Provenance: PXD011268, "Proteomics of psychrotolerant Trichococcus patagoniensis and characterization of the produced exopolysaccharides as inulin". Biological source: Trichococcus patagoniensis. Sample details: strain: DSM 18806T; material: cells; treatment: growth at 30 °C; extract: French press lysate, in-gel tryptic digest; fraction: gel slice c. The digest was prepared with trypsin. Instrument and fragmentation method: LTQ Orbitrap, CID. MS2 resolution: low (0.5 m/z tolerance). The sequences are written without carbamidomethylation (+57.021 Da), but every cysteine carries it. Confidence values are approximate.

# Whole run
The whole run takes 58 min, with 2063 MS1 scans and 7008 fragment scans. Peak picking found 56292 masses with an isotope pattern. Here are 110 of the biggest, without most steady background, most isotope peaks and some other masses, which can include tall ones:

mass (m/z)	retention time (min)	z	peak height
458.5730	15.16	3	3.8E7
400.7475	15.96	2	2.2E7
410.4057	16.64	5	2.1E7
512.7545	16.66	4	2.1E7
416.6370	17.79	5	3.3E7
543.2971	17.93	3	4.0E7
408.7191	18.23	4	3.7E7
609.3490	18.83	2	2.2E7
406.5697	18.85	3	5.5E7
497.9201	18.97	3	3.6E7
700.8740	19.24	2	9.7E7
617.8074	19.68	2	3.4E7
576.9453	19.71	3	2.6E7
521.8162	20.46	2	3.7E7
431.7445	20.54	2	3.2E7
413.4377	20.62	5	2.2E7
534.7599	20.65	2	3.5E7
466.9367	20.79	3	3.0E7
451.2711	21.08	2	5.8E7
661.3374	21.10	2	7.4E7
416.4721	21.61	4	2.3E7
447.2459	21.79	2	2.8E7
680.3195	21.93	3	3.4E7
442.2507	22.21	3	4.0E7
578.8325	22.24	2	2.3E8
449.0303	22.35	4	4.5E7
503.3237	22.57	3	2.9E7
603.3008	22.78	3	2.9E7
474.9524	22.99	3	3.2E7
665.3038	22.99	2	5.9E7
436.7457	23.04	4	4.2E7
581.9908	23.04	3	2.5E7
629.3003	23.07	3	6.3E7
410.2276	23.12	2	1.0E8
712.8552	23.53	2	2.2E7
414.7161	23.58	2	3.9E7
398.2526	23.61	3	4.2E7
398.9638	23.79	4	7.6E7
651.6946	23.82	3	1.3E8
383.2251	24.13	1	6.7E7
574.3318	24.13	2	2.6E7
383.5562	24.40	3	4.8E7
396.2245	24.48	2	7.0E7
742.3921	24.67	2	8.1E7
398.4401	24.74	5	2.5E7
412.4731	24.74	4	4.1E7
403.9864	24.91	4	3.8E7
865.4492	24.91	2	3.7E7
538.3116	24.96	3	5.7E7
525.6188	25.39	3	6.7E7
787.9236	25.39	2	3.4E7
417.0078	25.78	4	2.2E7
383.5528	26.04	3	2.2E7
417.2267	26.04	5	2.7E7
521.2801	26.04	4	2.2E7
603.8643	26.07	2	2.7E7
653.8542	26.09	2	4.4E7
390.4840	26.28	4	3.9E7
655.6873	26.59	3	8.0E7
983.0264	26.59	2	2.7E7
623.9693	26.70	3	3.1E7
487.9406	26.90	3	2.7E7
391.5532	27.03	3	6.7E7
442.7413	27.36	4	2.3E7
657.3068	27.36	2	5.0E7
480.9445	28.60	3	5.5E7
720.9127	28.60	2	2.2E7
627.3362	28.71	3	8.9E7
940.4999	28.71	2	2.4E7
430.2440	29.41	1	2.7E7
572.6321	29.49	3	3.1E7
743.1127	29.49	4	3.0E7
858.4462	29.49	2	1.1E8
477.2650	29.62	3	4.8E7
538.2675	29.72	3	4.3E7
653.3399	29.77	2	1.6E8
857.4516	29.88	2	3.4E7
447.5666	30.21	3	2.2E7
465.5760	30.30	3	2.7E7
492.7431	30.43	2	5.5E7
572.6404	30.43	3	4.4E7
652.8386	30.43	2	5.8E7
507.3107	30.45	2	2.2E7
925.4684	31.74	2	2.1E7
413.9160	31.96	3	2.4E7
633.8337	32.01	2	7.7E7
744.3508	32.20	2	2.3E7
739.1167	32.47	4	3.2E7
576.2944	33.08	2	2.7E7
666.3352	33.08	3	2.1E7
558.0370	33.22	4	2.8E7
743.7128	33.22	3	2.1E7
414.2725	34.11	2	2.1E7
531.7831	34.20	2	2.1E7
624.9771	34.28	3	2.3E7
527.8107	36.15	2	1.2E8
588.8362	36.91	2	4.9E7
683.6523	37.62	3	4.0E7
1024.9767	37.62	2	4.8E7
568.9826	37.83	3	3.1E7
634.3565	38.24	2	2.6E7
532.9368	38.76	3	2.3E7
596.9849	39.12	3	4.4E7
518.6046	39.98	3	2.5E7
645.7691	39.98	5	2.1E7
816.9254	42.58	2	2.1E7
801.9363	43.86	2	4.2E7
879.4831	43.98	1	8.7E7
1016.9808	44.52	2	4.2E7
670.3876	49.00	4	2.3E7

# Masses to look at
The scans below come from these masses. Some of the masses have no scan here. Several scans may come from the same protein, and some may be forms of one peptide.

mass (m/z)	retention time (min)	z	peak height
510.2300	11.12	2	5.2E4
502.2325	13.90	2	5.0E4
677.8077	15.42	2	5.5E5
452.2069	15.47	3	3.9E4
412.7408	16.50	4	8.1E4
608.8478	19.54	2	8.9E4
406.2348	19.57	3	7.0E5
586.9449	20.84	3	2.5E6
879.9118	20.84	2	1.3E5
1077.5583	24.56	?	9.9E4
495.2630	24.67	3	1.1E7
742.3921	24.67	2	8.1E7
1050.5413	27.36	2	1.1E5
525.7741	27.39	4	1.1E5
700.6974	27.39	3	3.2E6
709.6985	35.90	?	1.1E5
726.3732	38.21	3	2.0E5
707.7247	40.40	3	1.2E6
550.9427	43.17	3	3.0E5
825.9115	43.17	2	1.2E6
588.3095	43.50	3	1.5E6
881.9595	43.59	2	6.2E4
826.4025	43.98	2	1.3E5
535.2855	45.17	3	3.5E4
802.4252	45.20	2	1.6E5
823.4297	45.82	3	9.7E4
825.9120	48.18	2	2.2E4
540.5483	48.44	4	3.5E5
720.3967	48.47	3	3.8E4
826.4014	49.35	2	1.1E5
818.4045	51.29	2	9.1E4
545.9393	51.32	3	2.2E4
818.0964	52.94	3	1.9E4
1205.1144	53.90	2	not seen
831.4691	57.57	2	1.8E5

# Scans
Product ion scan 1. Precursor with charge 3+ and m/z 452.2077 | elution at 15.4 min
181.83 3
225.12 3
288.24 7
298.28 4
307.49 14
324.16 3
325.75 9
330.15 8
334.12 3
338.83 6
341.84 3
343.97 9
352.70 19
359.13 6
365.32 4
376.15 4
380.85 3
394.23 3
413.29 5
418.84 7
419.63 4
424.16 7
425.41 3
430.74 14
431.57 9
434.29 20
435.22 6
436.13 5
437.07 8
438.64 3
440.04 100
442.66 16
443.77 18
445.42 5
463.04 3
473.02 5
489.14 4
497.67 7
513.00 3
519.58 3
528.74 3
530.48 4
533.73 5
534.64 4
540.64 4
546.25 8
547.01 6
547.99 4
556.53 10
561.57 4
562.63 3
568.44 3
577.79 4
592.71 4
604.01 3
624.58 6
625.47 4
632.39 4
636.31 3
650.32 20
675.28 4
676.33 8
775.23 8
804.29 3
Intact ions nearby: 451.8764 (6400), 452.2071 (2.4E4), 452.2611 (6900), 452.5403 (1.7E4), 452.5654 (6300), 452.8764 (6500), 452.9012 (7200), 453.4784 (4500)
Hits: {"ELSNCTPSQYR": "90%"}
Protein: Helix-turn-helix protein (C8U37_104135, A0A2T5INV2)
Peaks accounted for:
  325.75 y5++
  330.15 b3+
  556.53 y9++
  650.32 y5+

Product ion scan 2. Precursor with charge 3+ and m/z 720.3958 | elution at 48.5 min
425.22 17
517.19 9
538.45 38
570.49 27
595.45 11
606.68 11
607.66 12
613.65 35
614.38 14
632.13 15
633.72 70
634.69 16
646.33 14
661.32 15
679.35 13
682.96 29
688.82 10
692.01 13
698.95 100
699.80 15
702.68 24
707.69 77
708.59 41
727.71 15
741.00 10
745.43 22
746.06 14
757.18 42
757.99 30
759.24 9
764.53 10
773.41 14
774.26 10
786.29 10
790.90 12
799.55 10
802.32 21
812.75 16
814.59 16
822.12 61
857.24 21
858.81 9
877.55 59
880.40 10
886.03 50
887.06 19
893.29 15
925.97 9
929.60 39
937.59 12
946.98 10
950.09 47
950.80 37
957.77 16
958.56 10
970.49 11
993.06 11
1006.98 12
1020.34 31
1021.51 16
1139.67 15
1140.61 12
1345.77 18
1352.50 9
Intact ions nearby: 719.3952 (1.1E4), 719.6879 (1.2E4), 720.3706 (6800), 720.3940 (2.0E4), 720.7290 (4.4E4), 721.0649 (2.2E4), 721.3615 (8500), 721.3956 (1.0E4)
Hits: {"IFKQEVGMSPIDYLIHIR": "99%"}
Protein: Helix-turn-helix protein (C8U37_104135, A0A2T5INV2)
Peaks accounted for:
  425.22 y3+
  517.19 b4+
  538.45 y4+
  570.49 y9++
  613.65 y10++
  633.72 y16+++
  646.33 b5+
  679.35 y11++
  682.96 y17+++
  707.69 y12++
  745.43 b6+
  746.06 b13-H2O++
  757.18 y13++
  802.32 b7+ or b14-H2O++
  814.59 y6+
  822.12 y14++
  886.03 y15++
  929.60 y7+
  950.09 y16++
  993.06 b17++
  1020.34 b9+
  1021.51 b9+ M+1
  1139.67 y9+
  1140.61 y9+ M+1
  1345.77 b12+

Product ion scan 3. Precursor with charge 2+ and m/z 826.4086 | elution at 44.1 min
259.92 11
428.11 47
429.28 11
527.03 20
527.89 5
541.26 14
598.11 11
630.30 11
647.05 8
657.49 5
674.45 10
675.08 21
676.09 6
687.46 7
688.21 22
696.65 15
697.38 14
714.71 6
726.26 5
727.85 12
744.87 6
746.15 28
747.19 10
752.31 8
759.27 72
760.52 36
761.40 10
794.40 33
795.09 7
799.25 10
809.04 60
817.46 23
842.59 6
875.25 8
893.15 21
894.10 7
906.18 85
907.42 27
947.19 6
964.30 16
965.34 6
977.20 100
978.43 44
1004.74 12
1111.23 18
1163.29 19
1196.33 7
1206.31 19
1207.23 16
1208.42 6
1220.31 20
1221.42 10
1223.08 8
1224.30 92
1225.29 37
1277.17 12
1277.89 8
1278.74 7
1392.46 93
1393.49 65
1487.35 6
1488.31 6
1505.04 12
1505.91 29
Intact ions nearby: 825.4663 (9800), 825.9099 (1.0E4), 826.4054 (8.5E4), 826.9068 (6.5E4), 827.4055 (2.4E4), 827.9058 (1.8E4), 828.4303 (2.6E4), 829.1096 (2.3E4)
Hits: {"MQN[Deamidated]GGWAFAM[Oxidation]IPAIK": "90%"}
Protein: PTS system IID component (Man family) (C8U37_10883, A0A2T5IL09)
Peaks accounted for:
  259.92 b2+ or y2+
  428.11 y4+
  429.28 y4+ M+1
  541.26 y5+
  647.05 a6+
  675.08 b6+
  676.09 b6+ M+1
  688.21 y6+
  696.65 y13++
  746.15 b7+
  747.19 b7+ M+1
  759.27 y7+
  760.52 y14++
  817.46 prec-H2O++
  875.25 b8-H2O+
  893.15 b8+
  894.10 b8+ M+1
  906.18 y8+
  947.19 b9-NH3+
  964.30 b9+
  965.34 b9+ M+1
  977.20 y9+
  1111.23 b10+
  1196.33 a11+
  1206.31 b11-H2O+
  1207.23 b11-H2O+ M+1
  1224.30 b11+
  1225.29 b11+ M+1
  1392.46 y13+ or b13+
  1487.35 b14-H2O+
  1488.31 b14-H2O+ M+1

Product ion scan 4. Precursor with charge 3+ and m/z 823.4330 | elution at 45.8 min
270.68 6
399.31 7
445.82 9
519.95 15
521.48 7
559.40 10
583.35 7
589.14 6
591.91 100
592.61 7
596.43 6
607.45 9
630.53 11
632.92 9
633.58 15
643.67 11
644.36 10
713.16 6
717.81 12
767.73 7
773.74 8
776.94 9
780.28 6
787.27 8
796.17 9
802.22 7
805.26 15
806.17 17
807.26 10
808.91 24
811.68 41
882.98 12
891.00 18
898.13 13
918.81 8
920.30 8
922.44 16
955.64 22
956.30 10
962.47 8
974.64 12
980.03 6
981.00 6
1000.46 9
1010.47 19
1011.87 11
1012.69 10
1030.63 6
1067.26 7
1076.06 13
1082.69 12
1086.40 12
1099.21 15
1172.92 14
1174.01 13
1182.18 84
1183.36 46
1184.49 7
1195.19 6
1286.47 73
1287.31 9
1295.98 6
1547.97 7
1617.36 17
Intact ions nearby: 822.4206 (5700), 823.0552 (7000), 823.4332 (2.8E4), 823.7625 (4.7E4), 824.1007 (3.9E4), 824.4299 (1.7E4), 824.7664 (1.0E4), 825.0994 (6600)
Hits: {"FGLQIEDIEKIPYAM[Oxidation]AIAGGSTK": "99%"}
Protein: Central glycolytic genes regulator (C8U37_105160, A0A2T5IN62)
Peaks accounted for:
  445.82 b4+
  519.95 y6+
  591.91 y12++
  632.92 y7+
  643.67 b11++
  717.81 y20+++
  767.73 y15-H2O++
  773.74 b13++
  776.94 y15++
  882.98 b15++
  891.00 y17++
  898.13 b8-H2O+
  918.81 b16++
  922.44 y10+
  955.64 y18++
  974.64 b17++
  1010.47 b18++
  1011.87 y19++
  1076.06 y20++
  1182.18 y12+
  1183.36 y12+ M+1
  1286.47 b11+
  1287.31 b11+ M+1

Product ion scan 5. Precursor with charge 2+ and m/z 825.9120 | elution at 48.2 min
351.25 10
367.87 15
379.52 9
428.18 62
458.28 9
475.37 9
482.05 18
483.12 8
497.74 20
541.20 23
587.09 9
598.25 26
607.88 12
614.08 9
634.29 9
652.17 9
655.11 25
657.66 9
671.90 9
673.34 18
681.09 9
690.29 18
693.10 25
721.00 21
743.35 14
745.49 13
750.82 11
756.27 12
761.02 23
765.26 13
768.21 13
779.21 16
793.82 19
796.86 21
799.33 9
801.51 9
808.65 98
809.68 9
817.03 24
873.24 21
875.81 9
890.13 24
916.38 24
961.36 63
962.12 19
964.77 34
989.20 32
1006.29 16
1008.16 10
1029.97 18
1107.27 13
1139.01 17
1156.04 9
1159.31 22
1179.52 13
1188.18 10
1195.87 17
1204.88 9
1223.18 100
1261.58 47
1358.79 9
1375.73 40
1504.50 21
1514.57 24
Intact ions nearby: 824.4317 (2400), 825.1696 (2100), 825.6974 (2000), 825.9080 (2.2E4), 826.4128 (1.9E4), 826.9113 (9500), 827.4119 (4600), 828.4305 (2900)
Hits: {"M[Oxidation]QNGGWAFAMIPAIK": "99%"}
Protein: PTS system IID component (Man family) (C8U37_10883, A0A2T5IL09)
Peaks accounted for:
  428.18 y4+
  541.20 y5+
  690.29 b6+
  743.35 y7+
  761.02 b7+
  817.03 prec-H2O++
  873.24 y8-NH3+
  890.13 b8-H2O+ or y8+
  961.36 y9+
  1223.18 b11+
  1261.58 y12+
  1375.73 y13+
  1504.50 b14+

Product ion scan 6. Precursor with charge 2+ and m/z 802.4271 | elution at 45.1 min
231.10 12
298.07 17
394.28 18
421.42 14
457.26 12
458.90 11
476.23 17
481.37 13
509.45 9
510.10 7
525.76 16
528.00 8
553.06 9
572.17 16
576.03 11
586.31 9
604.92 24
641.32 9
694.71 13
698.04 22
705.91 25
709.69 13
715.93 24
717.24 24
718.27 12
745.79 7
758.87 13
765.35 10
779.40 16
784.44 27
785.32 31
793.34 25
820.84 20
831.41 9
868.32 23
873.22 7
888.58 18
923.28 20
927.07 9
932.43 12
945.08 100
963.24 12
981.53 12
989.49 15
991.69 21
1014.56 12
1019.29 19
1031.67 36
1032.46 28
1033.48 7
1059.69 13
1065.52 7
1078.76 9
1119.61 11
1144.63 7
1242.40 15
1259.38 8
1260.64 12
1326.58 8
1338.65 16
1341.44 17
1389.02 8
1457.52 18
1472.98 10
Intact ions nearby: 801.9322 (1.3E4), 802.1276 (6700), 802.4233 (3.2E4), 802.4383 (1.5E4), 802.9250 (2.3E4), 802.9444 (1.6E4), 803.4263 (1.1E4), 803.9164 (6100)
Hits: {"ITEDLSGGILQ[Deamidated]DLTK": "95%"}
Protein: PTS system IID component (Man family) (C8U37_10883, A0A2T5IL09)
Peaks accounted for:
  458.90 b4+
  476.23 y4+
  572.17 b5+
  604.92 y5+
  641.32 b6-H2O+
  698.04 b7-H2O+
  745.79 y14++
  793.34 prec-H2O++
  831.41 y7+
  868.32 b9-H2O+
  888.58 y8+
  945.08 y9+
  1260.64 y12+
  1338.65 b13-H2O+
  1457.52 b14+

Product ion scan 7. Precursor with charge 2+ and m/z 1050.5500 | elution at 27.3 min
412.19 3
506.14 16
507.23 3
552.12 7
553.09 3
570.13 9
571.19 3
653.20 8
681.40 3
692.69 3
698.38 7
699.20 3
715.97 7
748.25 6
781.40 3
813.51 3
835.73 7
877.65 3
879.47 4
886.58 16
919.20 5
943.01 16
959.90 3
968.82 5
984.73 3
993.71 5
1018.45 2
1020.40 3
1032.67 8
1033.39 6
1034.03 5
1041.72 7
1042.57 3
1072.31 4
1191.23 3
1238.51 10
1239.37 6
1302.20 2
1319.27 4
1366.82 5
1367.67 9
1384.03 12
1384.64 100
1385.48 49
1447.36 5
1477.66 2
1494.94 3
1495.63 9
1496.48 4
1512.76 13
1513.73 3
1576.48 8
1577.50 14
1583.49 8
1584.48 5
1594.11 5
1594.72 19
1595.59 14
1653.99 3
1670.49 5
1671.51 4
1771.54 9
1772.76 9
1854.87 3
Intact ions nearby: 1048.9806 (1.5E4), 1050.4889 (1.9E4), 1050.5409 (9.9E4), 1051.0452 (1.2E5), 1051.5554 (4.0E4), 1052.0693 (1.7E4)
Hits: {"NTITSAQPTNYQKFPYVK": "99%"}
Protein: Helix-turn-helix protein (C8U37_104135, A0A2T5INV2)
Peaks accounted for:
  412.19 b4-H2O+
  506.14 y4+
  507.23 y4+ M+1
  570.13 b6-H2O+
  653.20 y5+
  692.69 y11++
  698.38 b7-H2O+
  781.40 y6+
  835.73 y14++
  886.58 y15++
  943.01 y16++
  1072.31 y8+
  1191.23 b11+
  1367.67 y11-NH3+
  1384.64 y11+
  1385.48 y11+ M+1
  1495.63 y12-NH3+
  1496.48 y12-NH3+ M+1
  1512.76 y12+
  1513.73 y12+ M+1
  1576.48 b14-H2O+
  1577.50 b14-NH3+
  1594.72 b14+
  1595.59 b14+ M+1
  1771.54 y15+
  1854.87 b16+

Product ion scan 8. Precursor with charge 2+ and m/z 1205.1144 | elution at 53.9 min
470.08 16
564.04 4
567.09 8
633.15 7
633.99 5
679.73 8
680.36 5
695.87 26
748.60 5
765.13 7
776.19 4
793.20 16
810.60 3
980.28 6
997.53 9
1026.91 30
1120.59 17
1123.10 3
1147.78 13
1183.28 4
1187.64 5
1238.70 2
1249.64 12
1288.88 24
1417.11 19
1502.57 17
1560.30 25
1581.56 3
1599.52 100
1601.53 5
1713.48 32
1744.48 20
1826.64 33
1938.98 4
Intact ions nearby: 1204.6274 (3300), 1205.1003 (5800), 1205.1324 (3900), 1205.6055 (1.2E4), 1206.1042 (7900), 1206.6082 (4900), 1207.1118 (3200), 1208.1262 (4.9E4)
Hits: {"DQLILLNPNVEYYWDLTGDK": "99%"}
Protein: Helix-turn-helix protein (C8U37_104135, A0A2T5INV2)
Peaks accounted for:
  470.08 b4+
  793.20 b7-NH3+
  810.60 b7+
  980.28 y8-NH3+
  997.53 y8+
  1026.91 y17++
  1120.59 b10+
  1147.78 y19++
  1249.64 b11+
  1502.57 y12+
  1581.56 y13-H2O+
  1599.52 y13+
  1713.48 y14+
  1826.64 y15+

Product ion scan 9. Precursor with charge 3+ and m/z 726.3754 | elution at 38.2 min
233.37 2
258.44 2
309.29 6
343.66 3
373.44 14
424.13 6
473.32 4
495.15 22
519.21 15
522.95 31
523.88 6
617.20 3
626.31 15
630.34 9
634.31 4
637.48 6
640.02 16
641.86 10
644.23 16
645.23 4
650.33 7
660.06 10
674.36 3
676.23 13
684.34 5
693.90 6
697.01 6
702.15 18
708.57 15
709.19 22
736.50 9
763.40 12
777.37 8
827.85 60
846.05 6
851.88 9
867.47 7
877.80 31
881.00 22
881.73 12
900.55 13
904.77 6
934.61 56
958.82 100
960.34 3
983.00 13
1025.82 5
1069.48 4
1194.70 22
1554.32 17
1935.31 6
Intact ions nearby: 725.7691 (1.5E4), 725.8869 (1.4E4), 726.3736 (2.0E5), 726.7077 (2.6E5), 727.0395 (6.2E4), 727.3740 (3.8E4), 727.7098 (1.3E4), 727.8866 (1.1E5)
Hits: {"LFYVTSGDVSLIM[Oxidation]KETTEK": "90%"}
Protein: Helix-turn-helix protein (C8U37_104135, A0A2T5INV2)
Peaks accounted for:
  424.13 b3+
  495.15 a4+
  522.95 b4+
  523.88 b4+ M+1
  827.85 y15++
  877.80 y16++
  958.82 y17++
  1069.48 b10+

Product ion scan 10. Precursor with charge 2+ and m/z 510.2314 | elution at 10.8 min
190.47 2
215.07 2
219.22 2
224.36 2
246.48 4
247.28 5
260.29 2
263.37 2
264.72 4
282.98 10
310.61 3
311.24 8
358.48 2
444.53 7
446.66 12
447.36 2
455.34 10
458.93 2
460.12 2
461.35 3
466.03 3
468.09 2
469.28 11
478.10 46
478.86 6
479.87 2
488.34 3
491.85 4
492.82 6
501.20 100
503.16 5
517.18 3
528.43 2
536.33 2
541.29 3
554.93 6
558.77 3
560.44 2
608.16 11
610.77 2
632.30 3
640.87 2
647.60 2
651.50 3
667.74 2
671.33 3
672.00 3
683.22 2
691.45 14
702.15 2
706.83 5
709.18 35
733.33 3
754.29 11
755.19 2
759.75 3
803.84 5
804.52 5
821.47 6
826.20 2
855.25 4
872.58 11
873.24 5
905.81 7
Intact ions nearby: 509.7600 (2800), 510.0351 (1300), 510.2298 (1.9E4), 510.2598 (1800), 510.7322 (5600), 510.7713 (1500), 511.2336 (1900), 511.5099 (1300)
Hits: {"M[Oxidation]YTM[Oxidation]SNIK": "99%"}
Protein: Helix-turn-helix protein (C8U37_104135, A0A2T5INV2)
Peaks accounted for:
  260.29 y2+
  282.98 a2+
  501.20 prec-H2O++
  608.16 y5+
  691.45 y6-H2O+
  709.18 y6+
  872.58 y7+
  873.24 b7+

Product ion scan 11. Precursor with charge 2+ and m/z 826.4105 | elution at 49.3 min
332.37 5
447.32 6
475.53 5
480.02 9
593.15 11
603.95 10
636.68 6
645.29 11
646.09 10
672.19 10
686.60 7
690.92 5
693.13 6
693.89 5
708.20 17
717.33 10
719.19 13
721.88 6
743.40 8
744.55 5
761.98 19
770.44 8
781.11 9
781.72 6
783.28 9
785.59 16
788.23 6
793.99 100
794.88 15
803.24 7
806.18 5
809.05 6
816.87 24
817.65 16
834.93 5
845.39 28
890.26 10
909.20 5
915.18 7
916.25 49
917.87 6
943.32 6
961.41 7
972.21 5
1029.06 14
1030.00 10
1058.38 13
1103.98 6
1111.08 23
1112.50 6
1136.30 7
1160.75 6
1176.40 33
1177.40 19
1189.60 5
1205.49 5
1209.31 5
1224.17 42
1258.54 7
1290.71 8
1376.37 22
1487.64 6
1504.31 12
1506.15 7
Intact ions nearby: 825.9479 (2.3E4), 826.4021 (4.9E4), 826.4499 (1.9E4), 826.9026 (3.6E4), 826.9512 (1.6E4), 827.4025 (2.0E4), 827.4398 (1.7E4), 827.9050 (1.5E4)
Hits: {"M[Oxidation]QN[Deamidated]GGWAFAMIPAIK": "75%"}
Protein: PTS system IID component (Man family) (C8U37_10883, A0A2T5IL09), if the peptide is right
Peaks accounted for:
  672.19 y6+
  690.92 b6+
  761.98 b7+
  890.26 y8+
  909.20 b8+
  943.32 y9-H2O+
  961.41 y9+
  1111.08 b10+
  1224.17 b11+
  1376.37 y13+

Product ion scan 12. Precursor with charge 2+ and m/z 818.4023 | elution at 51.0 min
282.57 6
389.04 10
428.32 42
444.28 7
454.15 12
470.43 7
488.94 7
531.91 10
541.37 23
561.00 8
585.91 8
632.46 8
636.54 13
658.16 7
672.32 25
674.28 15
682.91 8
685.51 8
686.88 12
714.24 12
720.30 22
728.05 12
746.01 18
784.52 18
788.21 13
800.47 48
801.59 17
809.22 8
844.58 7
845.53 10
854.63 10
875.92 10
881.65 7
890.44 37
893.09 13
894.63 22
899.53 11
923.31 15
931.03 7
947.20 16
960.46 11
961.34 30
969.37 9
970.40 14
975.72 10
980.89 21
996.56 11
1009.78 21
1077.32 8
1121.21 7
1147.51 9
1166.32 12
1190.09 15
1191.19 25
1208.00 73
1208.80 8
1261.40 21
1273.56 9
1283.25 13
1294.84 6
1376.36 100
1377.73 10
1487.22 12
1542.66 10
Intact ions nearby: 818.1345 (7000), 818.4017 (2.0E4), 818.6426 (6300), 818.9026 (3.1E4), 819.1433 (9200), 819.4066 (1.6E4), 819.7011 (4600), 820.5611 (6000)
Compared with scan 3, this peptide measures about 16.01 Da lighter. Recurring here: that scan's b7+, b8+, y4+ and y5+. Shifted by that mass: that scan's y6+ to 672.32, y8+ to 890.44, y9+ to 961.34.
Hits: {"MQN[Deamidated]GGWAFAMIPAIK": "95%"}
Protein: PTS system IID component (Man family) (C8U37_10883, A0A2T5IL09)
Peaks accounted for:
  428.32 y4+
  488.94 b5+
  541.37 y5+
  658.16 b6-NH3+
  672.32 y6+
  728.05 b7-H2O+
  746.01 b7+
  809.22 prec-H2O++
  890.44 y8+
  893.09 b8+
  947.20 b9-NH3+
  961.34 y9+
  1077.32 b10-H2O+
  1147.51 y10+
  1191.19 b11-NH3+
  1261.40 y12+
  1376.36 y13+ or b13+

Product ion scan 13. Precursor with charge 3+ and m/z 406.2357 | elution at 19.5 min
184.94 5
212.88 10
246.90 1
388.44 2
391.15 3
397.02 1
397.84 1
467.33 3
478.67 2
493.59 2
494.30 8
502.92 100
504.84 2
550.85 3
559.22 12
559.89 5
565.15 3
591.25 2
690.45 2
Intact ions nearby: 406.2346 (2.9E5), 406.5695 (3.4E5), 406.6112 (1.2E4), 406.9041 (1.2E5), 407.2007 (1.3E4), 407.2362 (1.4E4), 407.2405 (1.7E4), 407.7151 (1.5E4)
Hits: {"VLADKVSLSER": "99%"}
Protein: Central glycolytic genes regulator (C8U37_105160, A0A2T5IN62)
Peaks accounted for:
  184.94 a2+
  212.88 b2+
  391.15 y3+
  467.33 y8++
  502.92 y9++
  559.22 y10++
  591.25 y5+

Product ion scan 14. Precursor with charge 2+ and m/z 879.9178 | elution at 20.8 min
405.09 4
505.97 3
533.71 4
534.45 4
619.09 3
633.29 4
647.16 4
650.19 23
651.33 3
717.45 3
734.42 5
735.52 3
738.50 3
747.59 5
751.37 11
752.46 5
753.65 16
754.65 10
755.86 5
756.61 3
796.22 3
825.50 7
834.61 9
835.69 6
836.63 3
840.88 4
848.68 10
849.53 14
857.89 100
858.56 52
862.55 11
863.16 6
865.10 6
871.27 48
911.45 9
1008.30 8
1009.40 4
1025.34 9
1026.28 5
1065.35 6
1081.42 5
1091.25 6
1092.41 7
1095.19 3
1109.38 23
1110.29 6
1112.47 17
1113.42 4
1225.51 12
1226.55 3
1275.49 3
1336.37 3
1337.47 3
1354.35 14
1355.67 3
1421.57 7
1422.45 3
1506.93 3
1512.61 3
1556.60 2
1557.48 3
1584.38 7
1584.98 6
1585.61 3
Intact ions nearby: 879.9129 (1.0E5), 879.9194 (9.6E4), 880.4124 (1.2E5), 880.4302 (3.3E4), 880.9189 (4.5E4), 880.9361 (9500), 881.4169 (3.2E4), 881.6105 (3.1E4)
Hits: {"TFRELSNCTPSQYR": "99%"}
Protein: Helix-turn-helix protein (C8U37_104135, A0A2T5INV2)
Peaks accounted for:
  405.09 b3+
  633.29 y5-NH3+
  650.19 y5+
  651.33 y5+ M+1
  717.45 b6-NH3+
  751.37 y6+
  752.46 y6+ M+1
  911.45 y7+
  1008.30 b8+
  1009.40 b8+ M+1
  1025.34 y8+
  1026.28 y8+ M+1
  1081.42 a9+
  1092.41 b9-NH3+
  1109.38 b9+
  1110.29 b9+ M+1
  1112.47 y9+
  1113.42 y9+ M+1
  1225.51 y10+
  1226.55 y10+ M+1
  1275.49 b11-H2O+
  1336.37 y11-H2O+
  1337.47 y11-NH3+
  1354.35 y11+
  1421.57 b12+
  1422.45 b12+ M+1
  1556.60 a13+

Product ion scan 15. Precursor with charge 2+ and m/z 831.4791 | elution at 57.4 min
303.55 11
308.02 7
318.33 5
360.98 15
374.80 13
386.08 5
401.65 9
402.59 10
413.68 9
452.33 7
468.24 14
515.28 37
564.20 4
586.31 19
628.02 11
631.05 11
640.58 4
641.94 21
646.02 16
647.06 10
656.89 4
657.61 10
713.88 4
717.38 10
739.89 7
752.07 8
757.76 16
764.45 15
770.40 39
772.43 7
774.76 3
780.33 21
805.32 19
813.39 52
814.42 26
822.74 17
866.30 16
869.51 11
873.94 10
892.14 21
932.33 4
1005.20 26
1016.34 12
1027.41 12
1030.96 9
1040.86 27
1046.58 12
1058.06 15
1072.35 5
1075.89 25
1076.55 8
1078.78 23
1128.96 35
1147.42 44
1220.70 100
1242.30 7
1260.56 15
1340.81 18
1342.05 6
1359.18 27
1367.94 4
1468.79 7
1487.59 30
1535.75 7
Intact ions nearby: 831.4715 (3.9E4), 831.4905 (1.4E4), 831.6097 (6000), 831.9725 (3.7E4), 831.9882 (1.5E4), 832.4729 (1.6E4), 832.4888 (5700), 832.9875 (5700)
Hits: {"GASILGM[Oxidation]FVLAALVQR": "99%"}
Protein: PTS system IID component (Man family) (C8U37_10883, A0A2T5IL09)
Peaks accounted for:
  515.28 y4+
  586.31 y5+
  628.02 b7-H2O+
  646.02 b7+
  770.40 y7+
  869.51 y8+
  892.14 b9+
  1005.20 b10+
  1016.34 y9+
  1076.55 b11+
  1147.42 b12+
  1220.70 y11+
  1260.56 b13+
  1487.59 b15+

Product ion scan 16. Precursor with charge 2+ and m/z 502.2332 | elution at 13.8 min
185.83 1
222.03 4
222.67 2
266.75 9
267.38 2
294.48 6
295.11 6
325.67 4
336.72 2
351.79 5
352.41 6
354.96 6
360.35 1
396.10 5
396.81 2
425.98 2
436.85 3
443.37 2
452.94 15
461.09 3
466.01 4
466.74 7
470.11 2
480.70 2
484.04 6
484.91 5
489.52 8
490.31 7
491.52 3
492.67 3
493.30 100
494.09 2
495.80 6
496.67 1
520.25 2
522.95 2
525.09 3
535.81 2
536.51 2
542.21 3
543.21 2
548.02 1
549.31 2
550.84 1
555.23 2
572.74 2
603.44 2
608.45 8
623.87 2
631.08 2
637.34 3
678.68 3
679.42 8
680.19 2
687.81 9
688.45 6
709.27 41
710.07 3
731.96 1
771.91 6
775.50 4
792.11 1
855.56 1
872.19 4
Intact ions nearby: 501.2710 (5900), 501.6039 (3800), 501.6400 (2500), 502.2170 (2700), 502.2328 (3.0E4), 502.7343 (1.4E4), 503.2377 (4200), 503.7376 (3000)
Hits: {"MYTM[Oxidation]SNIK": "95%"}
Protein: Helix-turn-helix protein (C8U37_104135, A0A2T5INV2)
Peaks accounted for:
  295.11 b2+
  396.10 b3+
  493.30 prec-H2O++
  525.09 b4-H2O+
  709.27 y6+

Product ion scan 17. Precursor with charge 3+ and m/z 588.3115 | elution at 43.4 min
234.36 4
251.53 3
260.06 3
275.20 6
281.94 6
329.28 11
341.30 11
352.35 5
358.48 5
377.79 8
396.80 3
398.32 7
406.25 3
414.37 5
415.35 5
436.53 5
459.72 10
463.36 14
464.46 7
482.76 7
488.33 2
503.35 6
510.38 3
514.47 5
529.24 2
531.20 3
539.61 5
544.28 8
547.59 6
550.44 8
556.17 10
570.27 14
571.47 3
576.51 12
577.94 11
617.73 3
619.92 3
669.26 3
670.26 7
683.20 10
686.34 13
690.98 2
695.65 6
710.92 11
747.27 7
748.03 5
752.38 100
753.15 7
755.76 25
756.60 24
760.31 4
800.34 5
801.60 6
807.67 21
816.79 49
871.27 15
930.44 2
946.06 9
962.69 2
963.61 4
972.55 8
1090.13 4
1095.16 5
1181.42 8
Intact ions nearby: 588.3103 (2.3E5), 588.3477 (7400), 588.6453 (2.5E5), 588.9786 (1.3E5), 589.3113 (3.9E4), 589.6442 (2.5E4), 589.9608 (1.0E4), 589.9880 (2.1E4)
Hits: {"MQNGGWAFAMIPAIKK": "99%"}
Protein: PTS system IID component (Man family) (C8U37_10883, A0A2T5IL09)
Peaks accounted for:
  260.06 b2+
  275.20 y2+
  547.59 b10++
  556.17 y5+
  669.26 y6+
  752.38 y14++
  800.34 y7+
  816.79 y15++
  871.27 y8+

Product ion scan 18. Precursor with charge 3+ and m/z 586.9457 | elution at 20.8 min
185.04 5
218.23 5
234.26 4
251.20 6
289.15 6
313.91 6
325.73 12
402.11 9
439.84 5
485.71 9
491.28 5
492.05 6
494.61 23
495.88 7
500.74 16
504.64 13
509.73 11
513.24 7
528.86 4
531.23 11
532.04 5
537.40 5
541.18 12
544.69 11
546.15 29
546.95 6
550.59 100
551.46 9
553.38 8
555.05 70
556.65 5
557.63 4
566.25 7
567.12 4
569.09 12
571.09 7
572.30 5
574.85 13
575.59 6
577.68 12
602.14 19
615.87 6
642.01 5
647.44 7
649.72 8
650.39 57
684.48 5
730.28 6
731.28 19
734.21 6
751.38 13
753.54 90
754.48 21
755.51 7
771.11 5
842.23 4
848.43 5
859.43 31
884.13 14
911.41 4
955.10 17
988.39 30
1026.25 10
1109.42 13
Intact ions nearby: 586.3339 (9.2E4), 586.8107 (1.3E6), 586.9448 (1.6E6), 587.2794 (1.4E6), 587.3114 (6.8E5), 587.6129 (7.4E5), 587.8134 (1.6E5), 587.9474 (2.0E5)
Same neutral mass as scan 14, at another charge and at about the same time. The peaks in common include that scan's b9+, y5+, y6+ and y7+.
Hits: {"TFRELSNCTPSQYR": "99%"}
Protein: Helix-turn-helix protein (C8U37_104135, A0A2T5INV2)
Peaks accounted for:
  325.73 y5++
  513.24 y8++
  553.38 y4+
  555.05 b9++
  556.65 y9++
  650.39 y5+
  751.38 y6+
  848.43 b7+
  911.41 y7+
  1109.42 b9+

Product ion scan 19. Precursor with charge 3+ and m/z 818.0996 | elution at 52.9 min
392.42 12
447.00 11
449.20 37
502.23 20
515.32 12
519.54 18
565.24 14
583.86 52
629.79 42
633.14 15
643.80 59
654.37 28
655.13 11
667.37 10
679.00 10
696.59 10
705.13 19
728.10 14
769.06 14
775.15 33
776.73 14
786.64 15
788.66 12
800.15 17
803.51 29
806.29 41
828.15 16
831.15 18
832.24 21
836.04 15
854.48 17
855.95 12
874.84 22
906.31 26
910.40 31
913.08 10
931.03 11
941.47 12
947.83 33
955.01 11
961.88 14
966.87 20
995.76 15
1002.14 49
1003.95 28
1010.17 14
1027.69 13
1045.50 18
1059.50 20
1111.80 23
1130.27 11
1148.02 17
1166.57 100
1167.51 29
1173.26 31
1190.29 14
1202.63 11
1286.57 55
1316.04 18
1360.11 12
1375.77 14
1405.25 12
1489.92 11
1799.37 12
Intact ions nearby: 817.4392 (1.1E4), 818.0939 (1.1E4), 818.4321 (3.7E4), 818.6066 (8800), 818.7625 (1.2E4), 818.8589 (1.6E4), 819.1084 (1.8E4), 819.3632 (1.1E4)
Compared with scan 4, the neutral mass is about 16.00 Da lighter. Shared peaks include that scan's b11+, b11++ and y7+. Shifted by that mass, divided by the ion's charge: that scan's b15++ to 874.84, b16++ to 910.40, b17++ to 966.87, b18++ to 1002.14, y10+ to 906.31.
Hits: {"FGLQIEDIEKIPYAMAIAGGSTK": "99%"}
Protein: Central glycolytic genes regulator (C8U37_105160, A0A2T5IN62)
Peaks accounted for:
  449.20 y5+
  502.23 y6-H2O+
  583.86 y12++
  633.14 y7+
  643.80 b11++
  769.06 y15++ or y22+++
  803.51 b7+
  874.84 b15++
  906.31 y10+
  910.40 b16++
  947.83 y18++
  966.87 b17++
  1002.14 b18++
  1003.95 y19++
  1045.50 b9+
  1166.57 y12+
  1167.51 y12+ M+1
  1173.26 b10+
  1286.57 b11+

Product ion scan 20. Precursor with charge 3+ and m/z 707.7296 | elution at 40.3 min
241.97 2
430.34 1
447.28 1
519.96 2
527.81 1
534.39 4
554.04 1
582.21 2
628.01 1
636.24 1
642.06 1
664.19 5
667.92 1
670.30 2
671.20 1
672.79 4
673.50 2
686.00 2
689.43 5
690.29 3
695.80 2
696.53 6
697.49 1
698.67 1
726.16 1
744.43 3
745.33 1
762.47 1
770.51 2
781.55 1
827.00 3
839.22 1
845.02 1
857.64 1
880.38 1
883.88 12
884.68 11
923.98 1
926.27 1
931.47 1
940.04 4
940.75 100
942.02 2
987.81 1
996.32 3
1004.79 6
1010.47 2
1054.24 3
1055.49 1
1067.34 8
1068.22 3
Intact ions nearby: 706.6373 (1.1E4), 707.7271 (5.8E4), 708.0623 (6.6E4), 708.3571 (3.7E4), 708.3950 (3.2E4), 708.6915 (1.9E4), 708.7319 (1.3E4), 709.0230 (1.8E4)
Hits: {"IQINLEQSKPIIAFYSEK": "99%"}
Protein: Adenylate kinase (adk, A0A2T5IP74)
Peaks accounted for:
  241.97 b2+
  534.39 y9++
  582.21 b5+
  689.43 b12++
  744.43 y6+
  745.33 y6+ M+1
  770.51 y13++
  827.00 y14++
  883.88 y15++
  940.75 y16++
  1004.79 y17++
  1067.34 y9+
  1068.22 y9+ M+1

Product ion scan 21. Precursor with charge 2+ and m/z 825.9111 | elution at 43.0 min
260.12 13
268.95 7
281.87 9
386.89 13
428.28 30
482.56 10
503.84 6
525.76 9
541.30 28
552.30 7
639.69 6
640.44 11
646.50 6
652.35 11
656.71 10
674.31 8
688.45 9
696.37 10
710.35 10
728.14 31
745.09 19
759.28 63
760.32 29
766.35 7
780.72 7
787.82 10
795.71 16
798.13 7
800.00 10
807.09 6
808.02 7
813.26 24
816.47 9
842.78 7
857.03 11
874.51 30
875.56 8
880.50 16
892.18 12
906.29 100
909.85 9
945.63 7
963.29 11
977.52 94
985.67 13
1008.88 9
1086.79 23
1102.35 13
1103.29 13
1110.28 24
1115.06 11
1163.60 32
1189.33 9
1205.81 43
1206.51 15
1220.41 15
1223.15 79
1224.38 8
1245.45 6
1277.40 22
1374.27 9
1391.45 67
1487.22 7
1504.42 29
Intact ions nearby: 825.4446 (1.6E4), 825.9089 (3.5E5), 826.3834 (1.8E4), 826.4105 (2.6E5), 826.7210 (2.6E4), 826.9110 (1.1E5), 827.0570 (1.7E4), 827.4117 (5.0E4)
The same precursor as scan 5, but 5 min earlier. A modification may sit on another residue here, which would move the fragments between the two sites. Shared peaks include that scan's b11+, b14+, y4+ and y5+.
Hits: {"MQNGGWAFAM[Oxidation]IPAIK": "99%"}
Protein: PTS system IID component (Man family) (C8U37_10883, A0A2T5IL09)
Peaks accounted for:
  260.12 y2+ or b2+
  428.28 y4+
  541.30 y5+
  639.69 y12++
  674.31 b6+
  688.45 y6+
  696.37 y13++
  728.14 b7-NH3+
  745.09 b7+
  759.28 y7+
  760.32 y7+ M+1
  892.18 b8+
  906.29 y8+
  963.29 b9+
  977.52 y9+
  1110.28 b10+
  1163.60 y10+
  1220.41 y11+
  1223.15 b11+
  1277.40 y12+
  1391.45 y13+ or b13+
  1504.42 b14+

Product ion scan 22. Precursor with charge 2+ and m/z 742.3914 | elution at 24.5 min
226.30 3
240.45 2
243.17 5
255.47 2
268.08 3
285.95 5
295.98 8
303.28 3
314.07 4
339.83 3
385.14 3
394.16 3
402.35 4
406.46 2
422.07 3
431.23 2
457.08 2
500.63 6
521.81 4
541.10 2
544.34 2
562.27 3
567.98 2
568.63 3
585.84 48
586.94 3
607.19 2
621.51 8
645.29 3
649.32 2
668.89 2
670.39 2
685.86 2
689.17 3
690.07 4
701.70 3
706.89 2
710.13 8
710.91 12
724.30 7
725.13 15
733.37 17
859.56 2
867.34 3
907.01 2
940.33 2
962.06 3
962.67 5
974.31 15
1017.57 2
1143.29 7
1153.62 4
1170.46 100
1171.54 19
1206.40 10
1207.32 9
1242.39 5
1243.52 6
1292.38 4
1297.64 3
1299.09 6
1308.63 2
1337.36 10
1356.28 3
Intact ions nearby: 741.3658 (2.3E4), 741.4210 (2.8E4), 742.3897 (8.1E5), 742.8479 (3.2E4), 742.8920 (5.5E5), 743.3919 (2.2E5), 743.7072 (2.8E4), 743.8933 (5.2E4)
Hits: {"ANGAPVDDVTIQGVK": "99%"}
Protein: PTS system IID component (Man family) (C8U37_10883, A0A2T5IL09)
Peaks accounted for:
  295.98 b4-H2O+
  314.07 b4+
  394.16 b5-NH3+
  431.23 y4+
  544.34 y5+
  585.84 y11++
  607.19 b7-H2O+
  621.51 y12++
  645.29 y6+
  706.89 y14++
  733.37 prec-H2O++
  940.33 b10+
  974.31 y9+
  1170.46 y11+
  1171.54 y11+ M+1
  1337.36 b14+

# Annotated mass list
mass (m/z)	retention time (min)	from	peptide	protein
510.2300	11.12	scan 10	M[Oxidation]YTM[Oxidation]SNIK	Helix-turn-helix protein (A0A2T5INV2)
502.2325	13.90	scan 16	MYTM[Oxidation]SNIK	Helix-turn-helix protein (A0A2T5INV2)
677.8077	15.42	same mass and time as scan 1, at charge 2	ELSNCTPSQYR	Helix-turn-helix protein (A0A2T5INV2)
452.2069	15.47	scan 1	ELSNCTPSQYR	Helix-turn-helix protein (A0A2T5INV2)
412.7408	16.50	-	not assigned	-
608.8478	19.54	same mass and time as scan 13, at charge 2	VLADKVSLSER	Central glycolytic genes regulator (A0A2T5IN62)
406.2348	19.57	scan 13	VLADKVSLSER	Central glycolytic genes regulator (A0A2T5IN62)
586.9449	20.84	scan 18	TFRELSNCTPSQYR	Helix-turn-helix protein (A0A2T5INV2)
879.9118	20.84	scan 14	TFRELSNCTPSQYR	Helix-turn-helix protein (A0A2T5INV2)
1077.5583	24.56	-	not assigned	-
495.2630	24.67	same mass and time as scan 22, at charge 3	ANGAPVDDVTIQGVK	PTS system IID component (Man family) (A0A2T5IL09)
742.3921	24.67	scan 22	ANGAPVDDVTIQGVK	PTS system IID component (Man family) (A0A2T5IL09)
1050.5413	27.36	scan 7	NTITSAQPTNYQKFPYVK	Helix-turn-helix protein (A0A2T5INV2)
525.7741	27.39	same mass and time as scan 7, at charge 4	NTITSAQPTNYQKFPYVK	Helix-turn-helix protein (A0A2T5INV2)
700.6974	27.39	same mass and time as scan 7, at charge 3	NTITSAQPTNYQKFPYVK	Helix-turn-helix protein (A0A2T5INV2)
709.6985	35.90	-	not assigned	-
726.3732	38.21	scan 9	LFYVTSGDVSLIM[Oxidation]KETTEK	Helix-turn-helix protein (A0A2T5INV2)
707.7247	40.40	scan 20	IQINLEQSKPIIAFYSEK	adk
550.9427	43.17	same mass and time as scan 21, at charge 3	MQNGGWAFAM[Oxidation]IPAIK	PTS system IID component (Man family) (A0A2T5IL09)
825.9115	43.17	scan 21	MQNGGWAFAM[Oxidation]IPAIK	PTS system IID component (Man family) (A0A2T5IL09)
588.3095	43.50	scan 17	MQNGGWAFAMIPAIKK	PTS system IID component (Man family) (A0A2T5IL09)
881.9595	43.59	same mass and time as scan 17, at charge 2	MQNGGWAFAMIPAIKK	PTS system IID component (Man family) (A0A2T5IL09)
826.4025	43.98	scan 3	MQN[Deamidated]GGWAFAM[Oxidation]IPAIK	PTS system IID component (Man family) (A0A2T5IL09)
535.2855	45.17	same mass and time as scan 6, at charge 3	ITEDLSGGILQ[Deamidated]DLTK	PTS system IID component (Man family) (A0A2T5IL09)
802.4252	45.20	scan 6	ITEDLSGGILQ[Deamidated]DLTK	PTS system IID component (Man family) (A0A2T5IL09)
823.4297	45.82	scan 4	FGLQIEDIEKIPYAM[Oxidation]AIAGGSTK	Central glycolytic genes regulator (A0A2T5IN62)
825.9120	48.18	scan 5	M[Oxidation]QNGGWAFAMIPAIK	PTS system IID component (Man family) (A0A2T5IL09)
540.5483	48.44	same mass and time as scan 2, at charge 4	IFKQEVGMSPIDYLIHIR	Helix-turn-helix protein (A0A2T5INV2)
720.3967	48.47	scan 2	IFKQEVGMSPIDYLIHIR	Helix-turn-helix protein (A0A2T5INV2)
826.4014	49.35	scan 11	M[Oxidation]QN[Deamidated]GGWAFAMIPAIK (uncertain)	PTS system IID component (Man family) (A0A2T5IL09), if the peptide is right
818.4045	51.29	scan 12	MQN[Deamidated]GGWAFAMIPAIK	PTS system IID component (Man family) (A0A2T5IL09)
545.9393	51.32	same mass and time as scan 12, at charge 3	MQN[Deamidated]GGWAFAMIPAIK	PTS system IID component (Man family) (A0A2T5IL09)
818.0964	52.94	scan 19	FGLQIEDIEKIPYAMAIAGGSTK	Central glycolytic genes regulator (A0A2T5IN62)
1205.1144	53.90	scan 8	DQLILLNPNVEYYWDLTGDK	Helix-turn-helix protein (A0A2T5INV2)
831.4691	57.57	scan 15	GASILGM[Oxidation]FVLAALVQR	PTS system IID component (Man family) (A0A2T5IL09)

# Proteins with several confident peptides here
- Scans 1, 2, 7, 8, 9, 10, 14, 16 and 18: 7 peptides of Helix-turn-helix protein (C8U37_104135, A0A2T5INV2). These scans cover residues 1-8, 20-56, 60-79, 202-219 and 252-265 of its 270 residues.
- Scans 3, 5, 6, 12, 15, 17, 21 and 22: 5 peptides of PTS system IID component (Man family) (C8U37_10883, A0A2T5IL09). These scans cover residues 36-51, 92-106 and 174-204 of its 308 residues. Scan 11 may belong here too.
- Scans 4, 13 and 19: 2 peptides of Central glycolytic genes regulator (C8U37_105160, A0A2T5IN62). These scans cover residues 39-49 and 290-312 of its 345 residues.